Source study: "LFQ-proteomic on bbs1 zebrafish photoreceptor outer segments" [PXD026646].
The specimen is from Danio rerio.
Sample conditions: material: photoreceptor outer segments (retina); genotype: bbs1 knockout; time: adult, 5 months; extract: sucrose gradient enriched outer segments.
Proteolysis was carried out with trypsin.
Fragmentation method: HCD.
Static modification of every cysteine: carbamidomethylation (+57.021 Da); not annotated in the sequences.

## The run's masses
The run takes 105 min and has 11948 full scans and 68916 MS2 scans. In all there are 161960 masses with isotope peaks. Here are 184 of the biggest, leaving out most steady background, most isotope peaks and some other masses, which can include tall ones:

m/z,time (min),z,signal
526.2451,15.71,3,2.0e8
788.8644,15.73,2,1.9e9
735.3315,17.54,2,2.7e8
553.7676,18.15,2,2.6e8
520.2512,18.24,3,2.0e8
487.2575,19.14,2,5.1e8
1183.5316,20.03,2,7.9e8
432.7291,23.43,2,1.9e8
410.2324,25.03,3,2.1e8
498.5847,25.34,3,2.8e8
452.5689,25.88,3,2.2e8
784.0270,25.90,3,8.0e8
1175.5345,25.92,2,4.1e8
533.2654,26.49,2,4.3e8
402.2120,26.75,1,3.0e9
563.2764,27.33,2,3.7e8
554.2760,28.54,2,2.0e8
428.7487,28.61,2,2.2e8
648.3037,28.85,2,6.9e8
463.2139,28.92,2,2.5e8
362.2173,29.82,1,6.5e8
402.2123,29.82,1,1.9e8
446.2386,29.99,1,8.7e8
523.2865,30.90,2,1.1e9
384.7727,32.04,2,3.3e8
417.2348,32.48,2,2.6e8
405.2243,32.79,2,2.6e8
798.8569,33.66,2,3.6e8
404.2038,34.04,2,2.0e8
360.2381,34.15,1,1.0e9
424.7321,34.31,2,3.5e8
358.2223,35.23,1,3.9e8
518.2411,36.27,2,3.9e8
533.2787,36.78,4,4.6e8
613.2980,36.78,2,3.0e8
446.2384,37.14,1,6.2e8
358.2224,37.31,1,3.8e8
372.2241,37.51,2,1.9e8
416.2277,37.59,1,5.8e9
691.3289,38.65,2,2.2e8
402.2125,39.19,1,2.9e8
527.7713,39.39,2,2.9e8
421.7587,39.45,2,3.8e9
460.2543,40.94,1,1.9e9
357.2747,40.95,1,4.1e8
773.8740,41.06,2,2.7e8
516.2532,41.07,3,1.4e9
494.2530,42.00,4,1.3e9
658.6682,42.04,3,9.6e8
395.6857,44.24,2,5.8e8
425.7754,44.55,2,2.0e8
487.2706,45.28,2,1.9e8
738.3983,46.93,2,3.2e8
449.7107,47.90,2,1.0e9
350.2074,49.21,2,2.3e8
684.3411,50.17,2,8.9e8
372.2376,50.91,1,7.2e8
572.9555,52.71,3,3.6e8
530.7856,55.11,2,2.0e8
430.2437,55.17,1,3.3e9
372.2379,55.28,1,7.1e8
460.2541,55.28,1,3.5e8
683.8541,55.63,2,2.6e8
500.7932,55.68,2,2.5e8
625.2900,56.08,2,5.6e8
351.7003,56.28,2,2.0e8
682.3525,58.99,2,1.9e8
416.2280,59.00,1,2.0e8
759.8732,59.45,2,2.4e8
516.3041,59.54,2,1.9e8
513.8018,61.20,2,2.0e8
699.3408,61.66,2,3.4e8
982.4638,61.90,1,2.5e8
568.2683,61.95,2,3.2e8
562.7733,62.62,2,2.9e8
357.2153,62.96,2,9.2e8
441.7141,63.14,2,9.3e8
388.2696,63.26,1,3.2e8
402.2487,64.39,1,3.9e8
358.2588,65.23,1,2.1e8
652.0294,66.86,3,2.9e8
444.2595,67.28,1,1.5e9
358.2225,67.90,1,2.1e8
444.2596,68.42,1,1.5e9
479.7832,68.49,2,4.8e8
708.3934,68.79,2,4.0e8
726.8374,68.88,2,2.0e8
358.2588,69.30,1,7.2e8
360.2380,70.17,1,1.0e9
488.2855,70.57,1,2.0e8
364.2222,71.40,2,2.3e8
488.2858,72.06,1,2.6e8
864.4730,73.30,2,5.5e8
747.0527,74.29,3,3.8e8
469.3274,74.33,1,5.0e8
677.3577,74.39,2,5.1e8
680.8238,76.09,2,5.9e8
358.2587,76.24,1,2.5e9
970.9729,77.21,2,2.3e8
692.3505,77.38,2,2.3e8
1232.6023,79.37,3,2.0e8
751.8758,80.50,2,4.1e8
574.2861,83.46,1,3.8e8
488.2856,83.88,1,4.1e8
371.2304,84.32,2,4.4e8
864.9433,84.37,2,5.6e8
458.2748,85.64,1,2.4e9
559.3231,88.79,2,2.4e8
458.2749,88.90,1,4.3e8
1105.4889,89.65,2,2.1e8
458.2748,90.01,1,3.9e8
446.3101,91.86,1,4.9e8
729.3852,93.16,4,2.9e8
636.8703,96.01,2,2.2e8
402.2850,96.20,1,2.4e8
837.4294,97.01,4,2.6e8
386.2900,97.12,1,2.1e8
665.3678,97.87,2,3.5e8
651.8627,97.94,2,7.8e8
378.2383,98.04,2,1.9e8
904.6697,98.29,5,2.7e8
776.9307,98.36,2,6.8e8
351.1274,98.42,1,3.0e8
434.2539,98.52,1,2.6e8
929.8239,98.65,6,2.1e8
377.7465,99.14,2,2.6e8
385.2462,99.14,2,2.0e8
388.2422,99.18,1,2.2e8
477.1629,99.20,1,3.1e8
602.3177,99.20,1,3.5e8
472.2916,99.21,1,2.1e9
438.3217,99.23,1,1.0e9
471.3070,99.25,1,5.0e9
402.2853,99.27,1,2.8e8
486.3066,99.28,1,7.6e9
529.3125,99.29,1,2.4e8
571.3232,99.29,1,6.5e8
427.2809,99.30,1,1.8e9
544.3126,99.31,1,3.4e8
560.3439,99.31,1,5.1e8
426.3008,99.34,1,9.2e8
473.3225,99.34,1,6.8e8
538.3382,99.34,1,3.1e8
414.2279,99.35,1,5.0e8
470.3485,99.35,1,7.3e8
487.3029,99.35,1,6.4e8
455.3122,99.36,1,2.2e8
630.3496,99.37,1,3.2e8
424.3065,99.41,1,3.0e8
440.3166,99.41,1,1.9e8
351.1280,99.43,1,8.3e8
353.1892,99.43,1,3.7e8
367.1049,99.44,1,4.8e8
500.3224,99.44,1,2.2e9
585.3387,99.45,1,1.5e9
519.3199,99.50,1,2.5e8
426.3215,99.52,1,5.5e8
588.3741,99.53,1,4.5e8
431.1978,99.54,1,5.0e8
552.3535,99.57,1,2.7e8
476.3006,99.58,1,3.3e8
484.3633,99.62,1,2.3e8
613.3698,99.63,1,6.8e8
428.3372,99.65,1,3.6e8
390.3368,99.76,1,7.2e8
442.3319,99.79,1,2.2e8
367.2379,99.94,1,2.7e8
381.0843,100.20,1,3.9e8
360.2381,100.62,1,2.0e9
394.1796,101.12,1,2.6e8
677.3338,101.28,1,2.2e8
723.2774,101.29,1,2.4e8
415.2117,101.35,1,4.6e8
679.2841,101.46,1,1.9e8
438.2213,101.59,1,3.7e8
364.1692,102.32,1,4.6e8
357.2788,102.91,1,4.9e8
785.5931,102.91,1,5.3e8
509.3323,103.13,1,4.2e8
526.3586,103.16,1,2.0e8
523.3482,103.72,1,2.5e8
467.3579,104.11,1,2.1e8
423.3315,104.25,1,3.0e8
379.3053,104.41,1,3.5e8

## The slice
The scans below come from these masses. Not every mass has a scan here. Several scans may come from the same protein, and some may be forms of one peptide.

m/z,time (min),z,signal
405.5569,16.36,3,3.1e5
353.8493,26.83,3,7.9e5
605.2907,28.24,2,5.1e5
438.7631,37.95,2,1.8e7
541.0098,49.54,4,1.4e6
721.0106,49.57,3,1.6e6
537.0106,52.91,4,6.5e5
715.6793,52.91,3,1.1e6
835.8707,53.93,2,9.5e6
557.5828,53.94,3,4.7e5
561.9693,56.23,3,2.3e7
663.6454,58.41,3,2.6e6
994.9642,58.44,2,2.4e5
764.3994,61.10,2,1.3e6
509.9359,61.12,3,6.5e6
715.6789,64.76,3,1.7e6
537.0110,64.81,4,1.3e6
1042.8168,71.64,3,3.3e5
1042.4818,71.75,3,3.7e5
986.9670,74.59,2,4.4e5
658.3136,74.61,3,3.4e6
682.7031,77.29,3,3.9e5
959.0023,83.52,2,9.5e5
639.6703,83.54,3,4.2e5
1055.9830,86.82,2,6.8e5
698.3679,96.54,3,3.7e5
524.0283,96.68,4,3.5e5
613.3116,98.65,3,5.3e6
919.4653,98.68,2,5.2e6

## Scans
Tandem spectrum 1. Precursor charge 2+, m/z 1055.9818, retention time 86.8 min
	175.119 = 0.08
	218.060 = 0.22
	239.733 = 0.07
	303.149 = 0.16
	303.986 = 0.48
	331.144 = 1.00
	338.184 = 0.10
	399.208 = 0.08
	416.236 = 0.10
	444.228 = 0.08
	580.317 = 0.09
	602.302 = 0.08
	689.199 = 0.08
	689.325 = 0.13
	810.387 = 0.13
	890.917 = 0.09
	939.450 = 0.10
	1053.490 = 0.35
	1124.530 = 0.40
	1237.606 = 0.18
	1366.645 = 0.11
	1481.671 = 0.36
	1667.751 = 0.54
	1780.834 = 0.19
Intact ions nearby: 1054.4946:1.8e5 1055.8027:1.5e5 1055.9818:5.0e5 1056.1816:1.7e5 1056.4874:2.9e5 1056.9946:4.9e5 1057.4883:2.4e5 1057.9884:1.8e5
Marked peaks: y1 +R = 175.119 | y2 +Y = 338.184 | y4 +EL = 580.317 | y6 +TE = 810.387 | y7 +E = 939.450 | y8 +N = 1053.490 | y9 +A = 1124.530 | y10 +L = 1237.606 | y11 +E = 1366.645 | y12 +D = 1481.671 | y14 +GE = 1667.751 | y15 +L = 1780.834 | y15^2 = 890.917 | b2 +CG = 218.060 | b3 +I = 331.144 | b4 +L = 444.228 | a3 = 303.149 | a4 = 416.236
Putative IDs:
  CGILGEDELANETEELYR (99%)
Source protein: Vesicular glutamate transporter 1 (slc17a7a, A3QK31)

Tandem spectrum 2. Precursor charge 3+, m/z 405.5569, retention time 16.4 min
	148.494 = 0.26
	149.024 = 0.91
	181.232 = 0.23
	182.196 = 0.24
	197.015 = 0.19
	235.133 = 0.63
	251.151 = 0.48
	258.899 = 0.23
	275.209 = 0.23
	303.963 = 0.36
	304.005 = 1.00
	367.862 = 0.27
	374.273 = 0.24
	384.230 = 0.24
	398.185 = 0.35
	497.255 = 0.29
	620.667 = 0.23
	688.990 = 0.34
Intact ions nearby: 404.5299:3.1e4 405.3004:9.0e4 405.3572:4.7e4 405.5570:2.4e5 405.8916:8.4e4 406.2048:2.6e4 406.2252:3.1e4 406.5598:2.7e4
Marked peaks: y2 +KK = 275.209 | y3 +V = 374.273 | y9^3 = 367.862 | b2 +LH = 251.151 | b3 +M(+15.99) = 398.185 | b4 +V = 497.255
Putative IDs:
  LHM(+15.99)VTNEVKK (99%)
Source protein: ATP synthase subunit b (atp5pb, Q5XJJ3)

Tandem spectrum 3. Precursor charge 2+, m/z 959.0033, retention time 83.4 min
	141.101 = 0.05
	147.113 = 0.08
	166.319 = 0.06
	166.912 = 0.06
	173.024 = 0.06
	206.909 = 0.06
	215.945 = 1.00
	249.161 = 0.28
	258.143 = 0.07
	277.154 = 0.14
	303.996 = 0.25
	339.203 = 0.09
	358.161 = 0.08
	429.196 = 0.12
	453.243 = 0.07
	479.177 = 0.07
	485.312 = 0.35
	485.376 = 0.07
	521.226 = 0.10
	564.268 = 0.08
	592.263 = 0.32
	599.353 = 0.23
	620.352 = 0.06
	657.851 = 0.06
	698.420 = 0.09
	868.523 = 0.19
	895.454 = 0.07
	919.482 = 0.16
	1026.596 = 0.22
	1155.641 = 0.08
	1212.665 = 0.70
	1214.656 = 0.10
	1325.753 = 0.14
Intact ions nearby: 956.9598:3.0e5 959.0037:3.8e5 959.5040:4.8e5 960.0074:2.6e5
Marked peaks: y1 +K = 147.113 | y4 +PLQ = 485.312 | y5 +N = 599.353 | y6 +V = 698.420 | y8 +GL = 868.523 | y10 +SA = 1026.596 | y11 +E = 1155.641 | y12 +G = 1212.665 | y13 +I = 1325.753 | b2 +YI = 277.154 | b4 +ED = 521.226 | b5 +A = 592.263 | y2-17 = 258.143 | a2 = 249.161 | a5 = 564.268 | internal-PLQ = 339.203 | internal-IED = 358.161 | internal-IEDA = 429.196
Putative IDs:
  YIEDAIGESAGLVNPLQK (99%)
Source protein: Vesicular glutamate transporter 1 (slc17a7a, A3QK31)

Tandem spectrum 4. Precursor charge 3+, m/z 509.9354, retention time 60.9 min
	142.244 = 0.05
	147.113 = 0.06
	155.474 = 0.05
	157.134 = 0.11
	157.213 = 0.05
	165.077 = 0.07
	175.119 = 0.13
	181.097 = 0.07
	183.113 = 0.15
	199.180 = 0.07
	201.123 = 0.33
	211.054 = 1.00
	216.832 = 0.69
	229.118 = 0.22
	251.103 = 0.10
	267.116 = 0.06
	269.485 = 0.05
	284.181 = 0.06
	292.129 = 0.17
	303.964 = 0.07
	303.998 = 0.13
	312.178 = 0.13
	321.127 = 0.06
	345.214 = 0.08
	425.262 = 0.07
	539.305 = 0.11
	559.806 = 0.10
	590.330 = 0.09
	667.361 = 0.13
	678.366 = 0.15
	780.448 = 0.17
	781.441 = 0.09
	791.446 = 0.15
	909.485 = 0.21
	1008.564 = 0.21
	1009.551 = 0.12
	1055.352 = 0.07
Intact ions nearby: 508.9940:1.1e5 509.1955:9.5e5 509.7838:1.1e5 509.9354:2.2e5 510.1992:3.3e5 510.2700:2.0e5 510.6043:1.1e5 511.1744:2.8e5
Marked peaks: y1 +R = 175.119 | y2 +H = 312.178 | y3 +L = 425.262 | y4 +N = 539.305 | y5 +Q = 667.361 | y6 +L = 780.448 | y7 +E = 909.485 | y8 +V = 1008.564 | b2 +LD = 229.118 | y9-18^2 = 559.806 | a2 = 201.123
Putative IDs:
  LDYQVELQNLHR (99%)
Source protein: ATP synthase subunit b (atp5pb, Q5XJJ3)

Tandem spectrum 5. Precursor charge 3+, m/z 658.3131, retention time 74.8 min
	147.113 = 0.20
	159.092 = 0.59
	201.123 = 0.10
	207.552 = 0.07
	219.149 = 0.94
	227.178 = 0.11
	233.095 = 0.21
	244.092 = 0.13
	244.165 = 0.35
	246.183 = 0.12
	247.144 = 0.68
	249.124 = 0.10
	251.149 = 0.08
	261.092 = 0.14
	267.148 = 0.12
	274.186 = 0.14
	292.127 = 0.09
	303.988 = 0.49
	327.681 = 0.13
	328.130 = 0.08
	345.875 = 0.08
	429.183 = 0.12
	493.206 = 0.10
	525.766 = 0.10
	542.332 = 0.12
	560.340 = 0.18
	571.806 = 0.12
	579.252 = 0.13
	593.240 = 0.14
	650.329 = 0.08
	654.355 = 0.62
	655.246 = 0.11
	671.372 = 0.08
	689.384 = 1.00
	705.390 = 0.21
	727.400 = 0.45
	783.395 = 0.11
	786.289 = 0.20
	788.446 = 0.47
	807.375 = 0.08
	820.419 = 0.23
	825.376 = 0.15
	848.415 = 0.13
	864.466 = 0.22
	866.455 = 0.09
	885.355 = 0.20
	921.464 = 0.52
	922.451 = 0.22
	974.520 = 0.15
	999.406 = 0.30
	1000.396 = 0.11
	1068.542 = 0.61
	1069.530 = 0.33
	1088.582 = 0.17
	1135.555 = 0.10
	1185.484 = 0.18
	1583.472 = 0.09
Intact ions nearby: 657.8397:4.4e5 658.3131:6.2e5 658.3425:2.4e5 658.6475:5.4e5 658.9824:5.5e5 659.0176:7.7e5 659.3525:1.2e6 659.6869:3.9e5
Marked peaks: y1 +K = 147.113 | y2 +V = 246.183 | y5 +QSV = 560.340 | y6 +E = 689.384 | y7 +V = 788.446 | y8 +W = 974.520 | y9 +N = 1088.582 | y15^2 = 921.464 | b2 +ME = 261.092 | b5 +QEH = 655.246 | b5^2 = 328.130 | b6 +M = 786.289 | b7 +V = 885.355 | b8 +N = 999.406 | b9 +W = 1185.484 | b9^2 = 593.240 | y5-18 = 542.332 | y6-18 = 671.372 | y14-17^2 = 848.415 | a2 = 233.095 | W immonium = 159.092
Putative IDs:
  MEQEHMVNWVEQSVVK (99%)
Source protein: ATP synthase subunit b (atp5pb, Q5XJJ3)

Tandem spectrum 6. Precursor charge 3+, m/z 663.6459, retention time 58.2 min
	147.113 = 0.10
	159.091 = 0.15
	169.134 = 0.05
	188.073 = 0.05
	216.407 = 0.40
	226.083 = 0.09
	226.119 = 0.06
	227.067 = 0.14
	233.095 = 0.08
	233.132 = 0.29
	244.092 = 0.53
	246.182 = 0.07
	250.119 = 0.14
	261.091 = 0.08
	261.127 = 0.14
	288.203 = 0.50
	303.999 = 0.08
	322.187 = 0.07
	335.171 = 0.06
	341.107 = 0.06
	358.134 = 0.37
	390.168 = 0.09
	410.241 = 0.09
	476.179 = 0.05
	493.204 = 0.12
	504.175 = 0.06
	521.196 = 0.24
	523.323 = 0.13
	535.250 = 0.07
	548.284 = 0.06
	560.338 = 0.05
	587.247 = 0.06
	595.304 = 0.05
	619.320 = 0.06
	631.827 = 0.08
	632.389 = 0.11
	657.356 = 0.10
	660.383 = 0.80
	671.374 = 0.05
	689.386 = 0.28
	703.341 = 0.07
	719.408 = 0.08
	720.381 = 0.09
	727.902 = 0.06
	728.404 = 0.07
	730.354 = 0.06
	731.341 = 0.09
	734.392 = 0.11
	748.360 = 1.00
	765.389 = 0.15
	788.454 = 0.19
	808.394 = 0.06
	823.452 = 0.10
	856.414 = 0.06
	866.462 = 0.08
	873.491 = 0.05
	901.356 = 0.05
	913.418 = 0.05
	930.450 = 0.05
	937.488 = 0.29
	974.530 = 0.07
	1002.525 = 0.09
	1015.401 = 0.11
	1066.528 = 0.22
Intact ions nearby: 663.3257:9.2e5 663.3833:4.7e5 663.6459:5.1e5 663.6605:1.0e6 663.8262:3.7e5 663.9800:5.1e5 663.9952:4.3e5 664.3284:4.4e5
Compared with scan 5, the neutral mass is about 16.00 Da heavier. Recurring here: that scan's b2, y1, y2, y5, y6, y7 and y8. Moved by the same mass: scan 5's b7 to 901.356, b8 to 1015.401.
Marked peaks: y1 +K = 147.113 | y2 +V = 246.182 | y5 +QSV = 560.338 | y6 +E = 689.386 | y7 +V = 788.454 | y8 +W = 974.530 | b2 +ME = 261.091 | b7 = 901.356 | b8 +N = 1015.401 | y6-18 = 671.374 | y14-17^2 = 856.414 | a2 = 233.095 | W immonium = 159.091
Putative IDs:
  MEQEHM(+15.99)VNWVEQSVVK (90%)
Source protein: ATP synthase subunit b (atp5pb, Q5XJJ3)
Likely interfering peptide: M(+15.99)IEAM(+15.99)GFTGPLK, 2+, precursor 663.83. Ions: b2 = 261.127 | b3 = 390.168 | y7 = 719.408 | y9 = 937.488 | y10 = 1066.528

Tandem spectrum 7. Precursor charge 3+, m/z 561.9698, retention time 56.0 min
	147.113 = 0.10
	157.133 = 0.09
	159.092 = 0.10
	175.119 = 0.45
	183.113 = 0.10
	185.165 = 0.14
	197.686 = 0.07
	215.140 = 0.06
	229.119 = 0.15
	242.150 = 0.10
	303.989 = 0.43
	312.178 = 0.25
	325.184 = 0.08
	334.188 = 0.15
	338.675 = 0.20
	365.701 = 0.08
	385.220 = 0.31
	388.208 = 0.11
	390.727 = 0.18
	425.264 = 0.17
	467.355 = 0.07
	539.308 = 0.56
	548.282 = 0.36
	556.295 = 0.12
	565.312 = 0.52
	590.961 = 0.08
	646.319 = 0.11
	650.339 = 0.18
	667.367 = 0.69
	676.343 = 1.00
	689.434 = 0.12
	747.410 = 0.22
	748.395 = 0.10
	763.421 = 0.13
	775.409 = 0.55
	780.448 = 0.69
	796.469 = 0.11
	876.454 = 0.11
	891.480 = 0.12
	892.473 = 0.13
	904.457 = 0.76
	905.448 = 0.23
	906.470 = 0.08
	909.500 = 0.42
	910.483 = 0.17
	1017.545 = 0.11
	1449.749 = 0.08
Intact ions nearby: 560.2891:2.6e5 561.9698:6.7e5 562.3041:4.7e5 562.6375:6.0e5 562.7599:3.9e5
Relative to scan 4, this peptide measures about 156.10 Da heavier. Shared peaks include that scan's y1, y2, y3, y4, y5, y6 and y7. Moved by the same mass: scan 4's b2 to 385.220 (b3 here).
Marked peaks: y1 +R = 175.119 | y2 +H = 312.178 | y3 +L = 425.264 | y4 +N = 539.308 | y5 +Q = 667.367 | y5^2 = 334.188 | y6 +L = 780.448 | y6^2 = 390.727 | y7 +E = 909.500 | y10^2 +YQV = 650.339 | b3 +RLD = 385.220 | b4 +Y = 548.282 | b5 +Q = 676.343 | b5^2 = 338.675 | b6 +V = 775.409 | b6^2 = 388.208 | b7 +E = 904.457 | b8 +L = 1017.545 | y6-17 = 763.421 | y7-18 = 891.480 | y7-17 = 892.473 | a7 = 876.454 | prec-17^3 = 556.295 | internal-LD = 229.119 | internal-LQ = 242.150
Putative IDs:
  RLDYQVELQNLHR (99%)
Source protein: ATP synthase subunit b (atp5pb, Q5XJJ3)

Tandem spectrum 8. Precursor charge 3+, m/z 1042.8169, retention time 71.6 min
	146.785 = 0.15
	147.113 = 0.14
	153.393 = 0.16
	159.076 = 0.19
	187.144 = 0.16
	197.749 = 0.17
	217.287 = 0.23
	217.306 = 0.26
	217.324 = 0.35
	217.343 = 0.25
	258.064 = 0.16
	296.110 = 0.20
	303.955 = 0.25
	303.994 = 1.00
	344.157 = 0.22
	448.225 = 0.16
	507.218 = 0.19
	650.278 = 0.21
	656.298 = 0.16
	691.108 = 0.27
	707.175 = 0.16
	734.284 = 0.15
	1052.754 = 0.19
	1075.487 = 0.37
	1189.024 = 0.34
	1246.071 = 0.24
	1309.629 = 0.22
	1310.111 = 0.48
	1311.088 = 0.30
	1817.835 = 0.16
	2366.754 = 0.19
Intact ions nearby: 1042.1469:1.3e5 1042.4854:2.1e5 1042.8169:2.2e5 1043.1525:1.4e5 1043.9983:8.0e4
Marked peaks: y1 +K = 147.113 | y3 +WD = 448.225 | y5 +SD = 650.278 | y23^2 = 1075.487 | y26^2 +INN = 1246.071 | y28^2 +GA = 1310.111 | b2 +TG = 159.076 | b4 +GQ = 344.157 | b5 +Y = 507.218 | b13 = 1309.629 | b27^2 = 1189.024
Putative IDs:
  TGGQYGAINNPHVGGPN(+0.98)GGGAGAGAGWVSDWDK picked at isotope +1 (85%)
  TGGQYGAINNPHVGGPNGGGAGAGAGWVSDWDK picked at isotope +2 (5%)
A deamidated peptide is hard to tell from a heavier isotope of the unmodified one.
Source protein: Vesicular glutamate transporter 1 (slc17a7a, A3QK31)

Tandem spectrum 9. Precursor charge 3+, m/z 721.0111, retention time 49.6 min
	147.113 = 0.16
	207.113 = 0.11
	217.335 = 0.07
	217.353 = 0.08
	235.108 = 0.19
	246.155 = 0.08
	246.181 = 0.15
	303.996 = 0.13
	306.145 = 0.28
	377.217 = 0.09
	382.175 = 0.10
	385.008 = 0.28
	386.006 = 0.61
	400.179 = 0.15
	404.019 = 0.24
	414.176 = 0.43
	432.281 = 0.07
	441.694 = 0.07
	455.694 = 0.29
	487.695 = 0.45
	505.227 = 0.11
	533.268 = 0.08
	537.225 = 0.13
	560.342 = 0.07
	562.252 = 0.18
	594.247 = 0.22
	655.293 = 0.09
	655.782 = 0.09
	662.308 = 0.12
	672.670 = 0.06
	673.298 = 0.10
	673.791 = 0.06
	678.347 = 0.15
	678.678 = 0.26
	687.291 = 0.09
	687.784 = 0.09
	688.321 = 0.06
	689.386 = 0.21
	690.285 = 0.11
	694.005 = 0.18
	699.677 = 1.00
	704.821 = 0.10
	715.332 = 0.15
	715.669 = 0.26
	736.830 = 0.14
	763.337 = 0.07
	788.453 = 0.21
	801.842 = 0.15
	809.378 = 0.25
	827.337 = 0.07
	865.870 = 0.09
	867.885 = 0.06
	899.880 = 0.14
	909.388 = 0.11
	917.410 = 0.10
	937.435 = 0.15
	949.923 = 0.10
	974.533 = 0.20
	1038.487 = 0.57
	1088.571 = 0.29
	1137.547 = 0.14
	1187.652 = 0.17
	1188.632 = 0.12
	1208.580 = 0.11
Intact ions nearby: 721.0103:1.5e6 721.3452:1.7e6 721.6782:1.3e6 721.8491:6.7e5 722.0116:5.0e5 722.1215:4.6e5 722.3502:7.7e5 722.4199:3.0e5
Relative to scan 6, this peptide measures about 172.10 Da heavier. Shared peaks include that scan's y1, y2, y5, y6, y7 and y8.
Marked peaks: y1 +K = 147.113 | y2 +V = 246.181 | y4 +SV = 432.281 | y5 +Q = 560.342 | y6 +E = 689.386 | y7 +V = 788.453 | y8 +W = 974.533 | y9 +N = 1088.571 | y10 +V = 1187.652 | b5 = 690.285 | b6 +H = 827.337 | b6^2 = 414.176 | b7^2 +M(+15.99) = 487.695 | b8^2 +V = 537.225 | b9^2 +N = 594.247 | b10^2 +W = 687.291 | b11^2 +V = 736.830 | b14-18^2 = 899.880 | b15-17^2 = 949.923 | prec-64^3 = 699.677 | prec-17^3 = 715.332 | prec-17^3 M+1 = 715.669
Putative IDs:
  RM(+15.99)EQEHM(+15.99)VNWVEQSVVK (99%)
Source protein: ATP synthase subunit b (atp5pb, Q5XJJ3)
Likely interfering peptide: YAAVTQFEATDAR, 2+, precursor 721.85. Ions: b2 = 235.108 | y2 = 246.155 | b3 = 306.145 | y5 = 533.268 | y6 = 662.308 | y7 = 809.378 | y8 = 937.435 | y9 = 1038.487 | y10 = 1137.547

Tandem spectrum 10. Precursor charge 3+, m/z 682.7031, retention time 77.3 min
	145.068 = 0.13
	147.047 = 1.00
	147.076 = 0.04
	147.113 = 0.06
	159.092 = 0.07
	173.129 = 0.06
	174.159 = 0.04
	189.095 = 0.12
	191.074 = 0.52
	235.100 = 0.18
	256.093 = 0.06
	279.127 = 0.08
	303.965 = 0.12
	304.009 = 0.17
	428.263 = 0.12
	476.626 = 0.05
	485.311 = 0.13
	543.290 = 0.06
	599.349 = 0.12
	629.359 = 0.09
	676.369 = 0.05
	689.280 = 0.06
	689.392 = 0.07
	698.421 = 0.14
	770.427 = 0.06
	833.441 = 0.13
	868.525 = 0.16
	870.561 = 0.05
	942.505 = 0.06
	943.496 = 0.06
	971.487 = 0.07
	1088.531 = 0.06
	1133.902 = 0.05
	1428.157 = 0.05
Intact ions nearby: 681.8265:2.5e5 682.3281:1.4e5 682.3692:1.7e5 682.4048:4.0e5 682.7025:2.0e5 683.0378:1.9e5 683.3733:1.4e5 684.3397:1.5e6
Marked peaks: y1 +K = 147.113 | y4 +PLQ = 485.311 | y5 +N = 599.349 | y6 +V = 698.421 | y8 +GL = 868.525 | b7 = 833.441 | b10-18 = 1088.531 | prec-18^3 = 676.369
Putative IDs:
  KYIEDAIGESAGLVNPLQK picked at isotope +1 (90%)
Source protein: Vesicular glutamate transporter 1 (slc17a7a, A3QK31)

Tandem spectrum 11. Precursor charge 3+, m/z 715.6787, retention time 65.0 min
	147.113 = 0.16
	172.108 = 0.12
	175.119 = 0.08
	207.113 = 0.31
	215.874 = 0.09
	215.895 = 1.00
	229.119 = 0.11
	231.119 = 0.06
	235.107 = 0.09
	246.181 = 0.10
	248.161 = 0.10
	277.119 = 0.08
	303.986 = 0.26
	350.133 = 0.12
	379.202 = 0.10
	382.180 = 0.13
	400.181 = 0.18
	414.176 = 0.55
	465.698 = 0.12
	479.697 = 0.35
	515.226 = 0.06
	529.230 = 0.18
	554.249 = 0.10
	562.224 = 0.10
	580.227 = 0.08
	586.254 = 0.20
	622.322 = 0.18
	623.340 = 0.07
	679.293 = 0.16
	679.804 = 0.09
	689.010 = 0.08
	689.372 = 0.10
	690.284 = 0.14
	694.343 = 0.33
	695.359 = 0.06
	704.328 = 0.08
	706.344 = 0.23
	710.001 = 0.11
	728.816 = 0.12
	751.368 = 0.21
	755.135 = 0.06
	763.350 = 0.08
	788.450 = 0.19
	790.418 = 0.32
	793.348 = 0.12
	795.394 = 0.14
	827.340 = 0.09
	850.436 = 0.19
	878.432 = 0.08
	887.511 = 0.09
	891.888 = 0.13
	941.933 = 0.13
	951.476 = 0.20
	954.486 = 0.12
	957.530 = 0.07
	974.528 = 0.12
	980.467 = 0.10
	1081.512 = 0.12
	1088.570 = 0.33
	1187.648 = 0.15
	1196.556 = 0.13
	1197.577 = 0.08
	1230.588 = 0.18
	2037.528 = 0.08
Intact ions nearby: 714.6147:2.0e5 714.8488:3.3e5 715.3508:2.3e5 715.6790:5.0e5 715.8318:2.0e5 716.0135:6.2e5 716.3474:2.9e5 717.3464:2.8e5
Against scan 9, this peptide measures about 16.00 Da lighter. Recurring here: that scan's b6, b6^2, y1, y2, y7, y8, y9 and y10. Shifted by that mass, divided by the ion's charge: scan 9's b7^2 to 479.697, b8^2 to 529.230, b9^2 to 586.254, b10^2 to 679.293, b11^2 to 728.816.
Marked peaks: y1 +K = 147.113 | y2 +V = 246.181 | y7 = 788.450 | y8 +W = 974.528 | y9 +N = 1088.570 | y10 +V = 1187.648 | b5 = 690.284 | b6 +H = 827.340 | b6^2 = 414.176 | b7^2 +M = 479.697 | b8^2 +V = 529.230 | b9^2 +N = 586.254 | b10^2 +W = 679.293 | b11^2 +V = 728.816 | b12^2 +E = 793.348 | b6-64 = 763.350 | b14-18^2 = 891.888 | prec-64^3 = 694.343 | prec-17^3 = 710.001
Putative IDs:
  RM(+15.99)EQEHMVNWVEQSVVK (99%)
Source protein: ATP synthase subunit b (atp5pb, Q5XJJ3)
Likely interfering peptide: SFDTNADGTLDFK, 2+, precursor 715.82. Ions: b2 = 235.107 | b3 = 350.133 | y5 = 623.340 | y9 = 980.467 | y10 = 1081.512

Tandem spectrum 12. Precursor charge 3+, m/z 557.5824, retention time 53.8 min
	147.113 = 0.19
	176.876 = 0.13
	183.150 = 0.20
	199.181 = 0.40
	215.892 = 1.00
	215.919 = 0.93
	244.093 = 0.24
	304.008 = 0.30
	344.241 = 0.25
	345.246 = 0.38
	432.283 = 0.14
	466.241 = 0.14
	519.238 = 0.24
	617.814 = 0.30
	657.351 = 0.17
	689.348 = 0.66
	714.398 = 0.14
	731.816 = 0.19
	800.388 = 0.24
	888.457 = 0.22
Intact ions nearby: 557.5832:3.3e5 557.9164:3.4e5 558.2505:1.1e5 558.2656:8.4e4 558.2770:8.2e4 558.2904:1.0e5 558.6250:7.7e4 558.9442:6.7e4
Marked peaks: y1 +K = 147.113 | y4 +ENE = 519.238 | y6 +GI = 689.348 | y8 +AQ = 888.457 | b2 +DQ = 244.093 | y7-17 = 800.388
Putative IDs:
  DQSMASYAQGIENEK (90%)
Source protein: ATP synthase subunit b (atp5pb, Q5XJJ3)

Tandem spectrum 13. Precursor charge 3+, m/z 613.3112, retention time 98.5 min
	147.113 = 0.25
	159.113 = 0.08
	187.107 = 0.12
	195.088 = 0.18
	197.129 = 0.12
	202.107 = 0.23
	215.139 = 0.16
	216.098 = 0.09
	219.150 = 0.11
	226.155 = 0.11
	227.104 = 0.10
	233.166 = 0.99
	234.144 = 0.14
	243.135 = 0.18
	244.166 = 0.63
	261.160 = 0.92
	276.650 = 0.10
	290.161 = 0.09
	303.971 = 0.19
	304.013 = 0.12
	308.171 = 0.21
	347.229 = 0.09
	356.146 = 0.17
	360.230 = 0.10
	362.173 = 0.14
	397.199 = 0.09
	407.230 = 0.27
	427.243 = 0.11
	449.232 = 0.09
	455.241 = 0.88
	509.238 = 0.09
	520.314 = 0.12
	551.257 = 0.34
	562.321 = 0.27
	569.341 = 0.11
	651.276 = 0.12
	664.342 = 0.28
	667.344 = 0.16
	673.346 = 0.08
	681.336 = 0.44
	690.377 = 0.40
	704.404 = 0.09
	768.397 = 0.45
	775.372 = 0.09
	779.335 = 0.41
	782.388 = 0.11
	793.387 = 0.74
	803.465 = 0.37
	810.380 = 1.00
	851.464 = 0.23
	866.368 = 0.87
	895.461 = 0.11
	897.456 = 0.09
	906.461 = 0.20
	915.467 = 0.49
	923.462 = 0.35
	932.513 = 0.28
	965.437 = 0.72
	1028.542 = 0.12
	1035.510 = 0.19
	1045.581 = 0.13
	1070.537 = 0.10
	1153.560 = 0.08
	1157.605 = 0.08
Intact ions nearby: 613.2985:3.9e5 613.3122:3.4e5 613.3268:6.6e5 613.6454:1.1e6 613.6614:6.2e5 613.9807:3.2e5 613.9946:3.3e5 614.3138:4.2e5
Marked peaks: y1 +K = 147.113 | y2 +P = 244.166 | y3 +Y = 407.230 | y4 +L = 520.314 | y5 +M(+15.99) = 667.344 | y6 +T = 768.397 | y7 +F = 915.467 | y8 +I = 1028.542 | b2 +HG = 195.088 | b3 +I = 308.171 | b4 +F = 455.241 | b5^2 +P = 276.650 | b6 +E = 681.336 | b7 +E = 810.380 | b8 +I = 923.462 | b9 +F = 1070.537 | y2-18 = 226.155 | y6-64 = 704.404 | y7-64 = 851.464 | y7-18 = 897.456 | y7-18^2 = 449.232 | b3-18 = 290.161 | b10-18 = 1153.560 | a4 = 427.243 | a7 = 782.388 | internal-PEE = 356.146 | internal-TM(+15.99)L = 362.173
Putative IDs:
  HGIFPEEIFTM(+15.99)LYPK (99%)
Source protein: ATP synthase subunit b (atp5pb, Q5XJJ3)
Likely interfering peptide: LFVSGACDASAK, 2+, precursor 613.30. Ions: b2 = 261.160 | b3 = 360.230 | y6 = 651.276 | y8 = 779.335 | y9 = 866.368 | y10 = 965.437

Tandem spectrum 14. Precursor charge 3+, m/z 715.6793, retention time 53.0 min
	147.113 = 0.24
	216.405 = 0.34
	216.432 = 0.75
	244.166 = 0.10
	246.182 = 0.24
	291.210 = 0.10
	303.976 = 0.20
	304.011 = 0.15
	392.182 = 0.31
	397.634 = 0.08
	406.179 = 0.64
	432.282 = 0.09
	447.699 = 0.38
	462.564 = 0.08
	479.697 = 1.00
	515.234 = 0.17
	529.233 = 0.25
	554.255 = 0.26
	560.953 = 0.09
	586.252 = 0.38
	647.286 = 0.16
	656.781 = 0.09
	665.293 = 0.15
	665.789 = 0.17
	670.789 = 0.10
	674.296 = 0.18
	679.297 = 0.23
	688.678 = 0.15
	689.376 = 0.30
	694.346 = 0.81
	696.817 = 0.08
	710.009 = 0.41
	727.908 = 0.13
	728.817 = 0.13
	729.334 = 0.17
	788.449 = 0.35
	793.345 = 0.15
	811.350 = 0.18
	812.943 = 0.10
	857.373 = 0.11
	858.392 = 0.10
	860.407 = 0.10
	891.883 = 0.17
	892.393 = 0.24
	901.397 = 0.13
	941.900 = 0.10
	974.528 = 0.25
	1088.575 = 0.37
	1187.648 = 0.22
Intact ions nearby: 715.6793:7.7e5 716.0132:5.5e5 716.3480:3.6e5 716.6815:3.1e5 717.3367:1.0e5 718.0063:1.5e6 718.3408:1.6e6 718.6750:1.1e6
The same precursor as scan 11, but 12 min earlier. A modification may sit on another residue here, which would move the fragments between the two sites. Shared peaks include scan 11's b11^2, b12^2, y1, y2, y7, y8, y9 and y10.
Marked peaks: y1 +K = 147.113 | y2 +V = 246.182 | y4 +SV = 432.282 | y6 +EQ = 689.376 | y7 +V = 788.449 | y8 +W = 974.528 | y9 +N = 1088.575 | y10 +V = 1187.648 | b5 = 674.296 | b6 +H = 811.350 | b6^2 = 406.179 | b7^2 +M(+15.99) = 479.697 | b8^2 +V = 529.233 | b9^2 +N = 586.252 | b10^2 +W = 679.297 | b11^2 +V = 728.817 | b12^2 +E = 793.345 | b13^2 +Q = 857.373 | b10-17^2 = 670.789 | b14-18^2 = 891.883 | b14-17^2 = 892.393 | b15-17^2 = 941.900 | prec-64^3 = 694.346 | prec-17^3 = 710.009
Putative IDs:
  RMEQEHM(+15.99)VNWVEQSVVK (99%)
Source protein: ATP synthase subunit b (atp5pb, Q5XJJ3)

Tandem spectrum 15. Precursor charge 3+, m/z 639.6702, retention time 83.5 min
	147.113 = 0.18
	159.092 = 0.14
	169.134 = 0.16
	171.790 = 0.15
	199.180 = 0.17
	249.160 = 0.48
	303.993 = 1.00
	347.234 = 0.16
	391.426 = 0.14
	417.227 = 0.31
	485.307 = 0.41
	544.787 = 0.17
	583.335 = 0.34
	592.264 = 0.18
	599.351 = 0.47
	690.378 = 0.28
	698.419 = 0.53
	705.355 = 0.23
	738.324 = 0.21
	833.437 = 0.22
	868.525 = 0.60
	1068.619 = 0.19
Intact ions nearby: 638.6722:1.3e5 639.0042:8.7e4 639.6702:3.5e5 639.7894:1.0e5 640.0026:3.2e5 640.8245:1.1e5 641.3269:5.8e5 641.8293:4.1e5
Same neutral mass as scan 3, at another charge and at about the same time. Recurring here: scan 3's b5, y1, y4, y5, y6 and y8.
Marked peaks: y1 +K = 147.113 | y4 +PLQ = 485.307 | y5 +N = 599.351 | y6 +V = 698.419 | y8 +GL = 868.525 | b5 = 592.264 | y14-17^2 = 690.378 | a2 = 249.160
Putative IDs:
  YIEDAIGESAGLVNPLQK (90%)
Source protein: Vesicular glutamate transporter 1 (slc17a7a, A3QK31)

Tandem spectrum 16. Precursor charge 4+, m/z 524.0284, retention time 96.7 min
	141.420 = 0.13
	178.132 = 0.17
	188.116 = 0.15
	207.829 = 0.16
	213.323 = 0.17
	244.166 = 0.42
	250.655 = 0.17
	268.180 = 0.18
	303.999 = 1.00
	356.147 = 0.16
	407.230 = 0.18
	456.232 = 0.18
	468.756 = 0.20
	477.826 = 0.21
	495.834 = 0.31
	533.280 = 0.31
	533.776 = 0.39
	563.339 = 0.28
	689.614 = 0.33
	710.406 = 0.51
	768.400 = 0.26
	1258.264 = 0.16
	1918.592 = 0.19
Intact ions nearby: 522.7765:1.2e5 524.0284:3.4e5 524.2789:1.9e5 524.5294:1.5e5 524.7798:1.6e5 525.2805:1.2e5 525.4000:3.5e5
Against scan 13, the neutral mass is about 255.17 Da heavier. The peaks in common include scan 13's y2, y3 and y6. Shifted by that mass: that scan's b3 to 563.339 (b5 here), b4 to 710.406 (b6 here).
Marked peaks: y2 +PK = 244.166 | y3 +Y = 407.230 | y6 +TM(+15.99)L = 768.400 | b5 = 563.339 | b6 +F = 710.406 | b8^2 +PE = 468.756 | b9^2 +E = 533.280 | b3-18^2 = 188.116 | internal-PEE = 356.147 | b9^2 M+1 = 533.776
Putative IDs:
  VRHGIFPEEIFTM(+15.99)LYPK (90%)
Source protein: ATP synthase subunit b (atp5pb, Q5XJJ3)

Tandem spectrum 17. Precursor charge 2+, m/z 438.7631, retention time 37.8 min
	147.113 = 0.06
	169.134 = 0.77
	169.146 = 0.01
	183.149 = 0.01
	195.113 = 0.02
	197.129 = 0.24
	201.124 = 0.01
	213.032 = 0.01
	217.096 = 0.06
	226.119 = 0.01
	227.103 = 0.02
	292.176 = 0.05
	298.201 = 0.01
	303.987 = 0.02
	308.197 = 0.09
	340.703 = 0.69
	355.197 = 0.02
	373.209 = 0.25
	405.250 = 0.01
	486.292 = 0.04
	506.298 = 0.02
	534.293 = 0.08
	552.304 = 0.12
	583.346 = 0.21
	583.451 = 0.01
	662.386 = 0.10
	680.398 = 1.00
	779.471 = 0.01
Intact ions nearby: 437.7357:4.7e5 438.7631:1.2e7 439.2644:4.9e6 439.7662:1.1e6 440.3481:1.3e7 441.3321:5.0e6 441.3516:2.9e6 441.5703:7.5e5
Marked peaks: y1 +K = 147.113 | y3 +PE = 373.209 | y4 +L = 486.292 | y5 +P = 583.346 | y5^2 = 292.176 | y6 +P = 680.398 | y6^2 = 340.703 | y7 +V = 779.471 | b2 +PV = 197.129 | y3-18 = 355.197 | y6-18 = 662.386 | a2 = 169.134 | internal-PP = 195.113 | internal-PE = 227.103 | internal-PPL = 308.197 | internal-PPLP = 405.250 | internal-PPLPE = 534.293
Putative IDs:
  PVPPLPEK (99%)
Source protein: ATP synthase subunit b (atp5pb, Q5XJJ3)

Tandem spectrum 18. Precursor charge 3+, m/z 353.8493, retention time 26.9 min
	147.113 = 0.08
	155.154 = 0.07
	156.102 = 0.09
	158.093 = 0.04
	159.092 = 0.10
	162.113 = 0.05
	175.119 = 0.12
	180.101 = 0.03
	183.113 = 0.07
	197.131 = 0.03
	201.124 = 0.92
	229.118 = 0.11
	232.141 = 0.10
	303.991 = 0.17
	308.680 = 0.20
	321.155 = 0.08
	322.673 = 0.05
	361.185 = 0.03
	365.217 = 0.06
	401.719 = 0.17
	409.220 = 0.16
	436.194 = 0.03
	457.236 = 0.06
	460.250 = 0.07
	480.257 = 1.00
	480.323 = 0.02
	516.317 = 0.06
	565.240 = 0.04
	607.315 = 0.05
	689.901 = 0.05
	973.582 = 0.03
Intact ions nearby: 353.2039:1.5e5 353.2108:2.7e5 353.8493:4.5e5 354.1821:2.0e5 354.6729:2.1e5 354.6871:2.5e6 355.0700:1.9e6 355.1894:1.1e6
Marked peaks: y1 +R = 175.119 | y2 +G = 232.141 | y3 +E = 361.185 | y4 +V = 460.250 | y5^2 +R = 308.680 | y6^2 +W = 401.719 | y1-17 = 158.093 | y7-17^2 = 457.236 | W immonium = 159.092
Putative IDs:
  EQWRVEGR (99%)
Source protein: ATP synthase subunit b (atp5pb, Q5XJJ3)

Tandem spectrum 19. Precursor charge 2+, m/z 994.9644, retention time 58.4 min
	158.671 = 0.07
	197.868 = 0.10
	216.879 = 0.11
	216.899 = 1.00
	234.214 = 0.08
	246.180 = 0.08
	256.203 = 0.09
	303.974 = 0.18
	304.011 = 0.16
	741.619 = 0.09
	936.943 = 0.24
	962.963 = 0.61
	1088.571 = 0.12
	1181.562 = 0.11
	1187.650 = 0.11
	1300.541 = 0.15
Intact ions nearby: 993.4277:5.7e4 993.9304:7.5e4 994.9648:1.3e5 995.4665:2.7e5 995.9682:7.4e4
Compared with scan 11, the neutral mass is about 156.10 Da lighter. Recurring here: that scan's y2, y9 and y10.
Marked peaks: y2 +VK = 246.180 | y9 = 1088.571 | y10 +V = 1187.650 | b10 = 1300.541 | prec-64^2 = 962.963
Putative IDs:
  MEQEHM(+15.99)VNWVEQSVVK (60%)
  M(+15.99)EQEHMVNWVEQSVVK (25%)
Same sequence; the site is what is uncertain.
Source protein: ATP synthase subunit b (atp5pb, Q5XJJ3)

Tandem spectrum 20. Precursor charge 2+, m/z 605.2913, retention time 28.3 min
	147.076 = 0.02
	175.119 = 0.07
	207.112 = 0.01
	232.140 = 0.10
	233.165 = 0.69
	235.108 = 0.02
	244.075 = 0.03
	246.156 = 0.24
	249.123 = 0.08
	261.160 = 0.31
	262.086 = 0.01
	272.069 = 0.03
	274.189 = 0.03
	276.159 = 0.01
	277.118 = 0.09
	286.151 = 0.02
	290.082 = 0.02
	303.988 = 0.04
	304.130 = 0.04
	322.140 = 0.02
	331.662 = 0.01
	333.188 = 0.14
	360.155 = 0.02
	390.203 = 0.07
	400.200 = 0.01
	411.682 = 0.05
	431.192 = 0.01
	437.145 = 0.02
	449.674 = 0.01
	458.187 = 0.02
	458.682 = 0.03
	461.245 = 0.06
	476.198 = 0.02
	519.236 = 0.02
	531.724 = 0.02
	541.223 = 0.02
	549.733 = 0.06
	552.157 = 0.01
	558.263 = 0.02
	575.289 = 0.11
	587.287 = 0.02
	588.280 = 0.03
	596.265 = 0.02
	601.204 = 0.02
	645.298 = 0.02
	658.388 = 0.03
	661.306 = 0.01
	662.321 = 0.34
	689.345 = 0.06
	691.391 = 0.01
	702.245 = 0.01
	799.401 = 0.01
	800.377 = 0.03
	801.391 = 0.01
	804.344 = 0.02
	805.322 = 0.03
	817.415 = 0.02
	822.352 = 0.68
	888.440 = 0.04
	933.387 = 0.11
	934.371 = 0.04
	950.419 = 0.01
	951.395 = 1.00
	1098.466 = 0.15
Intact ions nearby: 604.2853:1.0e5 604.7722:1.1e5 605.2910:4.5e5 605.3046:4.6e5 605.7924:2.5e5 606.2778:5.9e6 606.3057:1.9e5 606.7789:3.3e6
Against scan 12, this peptide measures about 461.16 Da lighter. The peaks in common include scan 12's y4, y6 and y8.
Marked peaks: y2 +EK = 276.159 | y3 +N = 390.203 | y4 +E = 519.236 | y6 +GI = 689.345 | y7 +Q = 817.415 | y8 +A = 888.440 | b3 +ASY = 322.140 | y7-18 = 799.401 | y7-17 = 800.377 | y7-18^2 = 400.200 | b3-18 = 304.130
Putative IDs:
  ASYAQGIENEK (85%)
Source protein: ATP synthase subunit b (atp5pb, Q5XJJ3)

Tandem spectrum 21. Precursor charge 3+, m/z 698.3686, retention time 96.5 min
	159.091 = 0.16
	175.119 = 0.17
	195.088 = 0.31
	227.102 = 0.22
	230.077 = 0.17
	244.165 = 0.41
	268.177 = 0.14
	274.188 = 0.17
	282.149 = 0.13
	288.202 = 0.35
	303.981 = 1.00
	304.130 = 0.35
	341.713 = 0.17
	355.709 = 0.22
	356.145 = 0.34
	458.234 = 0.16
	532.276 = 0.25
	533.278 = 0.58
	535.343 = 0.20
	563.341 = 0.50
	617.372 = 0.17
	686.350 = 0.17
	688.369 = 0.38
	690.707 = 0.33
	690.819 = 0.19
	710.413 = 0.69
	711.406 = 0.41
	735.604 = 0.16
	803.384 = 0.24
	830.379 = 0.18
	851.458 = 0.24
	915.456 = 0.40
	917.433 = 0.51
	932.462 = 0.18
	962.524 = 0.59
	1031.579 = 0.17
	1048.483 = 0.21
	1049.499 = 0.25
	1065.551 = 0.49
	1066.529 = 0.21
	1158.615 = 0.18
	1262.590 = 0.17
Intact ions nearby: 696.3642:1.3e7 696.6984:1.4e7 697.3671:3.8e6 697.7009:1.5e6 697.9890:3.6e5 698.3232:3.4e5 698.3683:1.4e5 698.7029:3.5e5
Same neutral mass as scan 16, in a different charge state and at about the same time. The peaks in common include that scan's b5, b6, b9^2 and y2.
Marked peaks: y2 +PK = 244.165 | y7 = 915.456 | y7^2 = 458.234 | b5 = 563.341 | b6 +F = 710.413 | b6^2 = 355.709 | b9 +PEE = 1065.551 | b9^2 = 533.278 | a5 = 535.343 | internal-PEE = 356.145
Putative IDs:
  VRHGIFPEEIFTM(+15.99)LYPK (90%)
Source protein: ATP synthase subunit b (atp5pb, Q5XJJ3)

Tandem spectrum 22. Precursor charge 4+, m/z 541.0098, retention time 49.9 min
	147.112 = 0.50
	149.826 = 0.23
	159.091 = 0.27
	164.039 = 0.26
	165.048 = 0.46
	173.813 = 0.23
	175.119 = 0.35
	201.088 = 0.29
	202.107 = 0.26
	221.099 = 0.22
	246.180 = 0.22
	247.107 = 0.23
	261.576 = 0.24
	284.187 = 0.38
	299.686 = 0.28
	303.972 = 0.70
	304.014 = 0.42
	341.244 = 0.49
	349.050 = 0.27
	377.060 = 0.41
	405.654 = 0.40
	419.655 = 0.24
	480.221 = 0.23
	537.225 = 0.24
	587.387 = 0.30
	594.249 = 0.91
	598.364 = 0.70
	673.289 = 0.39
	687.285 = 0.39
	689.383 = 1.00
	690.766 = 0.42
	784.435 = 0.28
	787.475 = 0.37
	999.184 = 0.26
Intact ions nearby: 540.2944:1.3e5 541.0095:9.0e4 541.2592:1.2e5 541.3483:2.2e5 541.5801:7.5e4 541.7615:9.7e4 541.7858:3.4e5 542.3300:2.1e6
Same neutral mass as scan 9, at another charge and at about the same time. The peaks in common include scan 9's b8^2, b9^2, b10^2, y1, y2 and y6.
Marked peaks: y1 +K = 147.112 | y2 +V = 246.180 | y6 = 689.383 | b8^2 = 537.225 | b9^2 +N = 594.249 | b10^2 +W = 687.285 | W immonium = 159.091
Putative IDs:
  RM(+15.99)EQEHM(+15.99)VNWVEQSVVK (90%)
Source protein: ATP synthase subunit b (atp5pb, Q5XJJ3)

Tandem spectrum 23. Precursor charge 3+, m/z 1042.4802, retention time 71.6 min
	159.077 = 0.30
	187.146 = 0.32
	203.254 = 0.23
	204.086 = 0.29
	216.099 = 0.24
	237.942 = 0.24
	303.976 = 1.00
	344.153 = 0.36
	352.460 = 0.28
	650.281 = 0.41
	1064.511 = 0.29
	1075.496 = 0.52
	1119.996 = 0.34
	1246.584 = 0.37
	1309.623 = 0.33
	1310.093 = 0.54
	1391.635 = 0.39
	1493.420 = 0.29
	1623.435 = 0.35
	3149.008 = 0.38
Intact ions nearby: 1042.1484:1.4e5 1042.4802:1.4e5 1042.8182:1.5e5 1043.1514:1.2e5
Marked peaks: y5 = 650.281 | y23^2 = 1075.496 | y28^2 = 1310.093 | y29^2 +Y = 1391.635 | b2 +TG = 159.077 | b3 +G = 216.099 | b4 +Q = 344.153 | b13 = 1309.623
Putative IDs:
  TGGQYGAINNPHVGGPN(+0.98)GGGAGAGAGWVSDWDK (60%)
Source protein: Vesicular glutamate transporter 1 (slc17a7a, A3QK31), if the peptide is right

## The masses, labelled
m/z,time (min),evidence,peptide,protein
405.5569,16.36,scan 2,LHM(+15.99)VTNEVKK,atp5pb
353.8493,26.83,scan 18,EQWRVEGR,atp5pb
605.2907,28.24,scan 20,ASYAQGIENEK,atp5pb
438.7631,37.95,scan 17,PVPPLPEK,atp5pb
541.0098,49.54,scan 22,RM(+15.99)EQEHM(+15.99)VNWVEQSVVK,atp5pb
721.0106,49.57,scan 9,RM(+15.99)EQEHM(+15.99)VNWVEQSVVK,atp5pb
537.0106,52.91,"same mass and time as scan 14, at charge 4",RMEQEHM(+15.99)VNWVEQSVVK,atp5pb
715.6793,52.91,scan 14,RMEQEHM(+15.99)VNWVEQSVVK,atp5pb
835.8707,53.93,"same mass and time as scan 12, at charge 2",DQSMASYAQGIENEK,atp5pb
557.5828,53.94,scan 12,DQSMASYAQGIENEK,atp5pb
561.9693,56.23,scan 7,RLDYQVELQNLHR,atp5pb
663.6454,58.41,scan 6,MEQEHM(+15.99)VNWVEQSVVK,atp5pb
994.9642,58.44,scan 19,MEQEHM(+15.99)VNWVEQSVVK (site uncertain),atp5pb
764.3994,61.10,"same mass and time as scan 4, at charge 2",LDYQVELQNLHR,atp5pb
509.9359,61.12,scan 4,LDYQVELQNLHR,atp5pb
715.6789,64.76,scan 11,RM(+15.99)EQEHMVNWVEQSVVK,atp5pb
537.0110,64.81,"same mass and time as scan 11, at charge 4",RM(+15.99)EQEHMVNWVEQSVVK,atp5pb
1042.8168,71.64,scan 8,TGGQYGAINNPHVGGPN(+0.98)GGGAGAGAGWVSDWDK picked at isotope +1,slc17a7a
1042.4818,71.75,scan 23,TGGQYGAINNPHVGGPN(+0.98)GGGAGAGAGWVSDWDK (uncertain),"slc17a7a, if the peptide is right"
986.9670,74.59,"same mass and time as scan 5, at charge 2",MEQEHMVNWVEQSVVK,atp5pb
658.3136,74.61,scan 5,MEQEHMVNWVEQSVVK,atp5pb
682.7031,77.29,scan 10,KYIEDAIGESAGLVNPLQK picked at isotope +1,slc17a7a
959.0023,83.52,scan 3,YIEDAIGESAGLVNPLQK,slc17a7a
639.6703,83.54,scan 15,YIEDAIGESAGLVNPLQK,slc17a7a
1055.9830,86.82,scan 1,CGILGEDELANETEELYR,slc17a7a
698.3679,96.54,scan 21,VRHGIFPEEIFTM(+15.99)LYPK,atp5pb
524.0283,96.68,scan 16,VRHGIFPEEIFTM(+15.99)LYPK,atp5pb
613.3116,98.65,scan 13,HGIFPEEIFTM(+15.99)LYPK,atp5pb
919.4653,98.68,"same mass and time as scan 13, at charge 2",HGIFPEEIFTM(+15.99)LYPK,atp5pb

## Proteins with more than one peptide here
- Scans 1, 3, 8, 10 and 15: 4 peptides of Vesicular glutamate transporter 1 (slc17a7a, A3QK31). These scans cover residues 272-290 and 508-558 of its 582 residues. Scan 23 may belong here too.
- Scans 2, 4, 5, 6, 7, 9, 11, 12, 13, 14, 16, 17, 18, 19, 20, 21 and 22: 11 peptides of ATP synthase subunit b (atp5pb, Q5XJJ3). These scans cover residues 39-46, 50-66, 136-150, 152-159 and 182-221 of its 252 residues.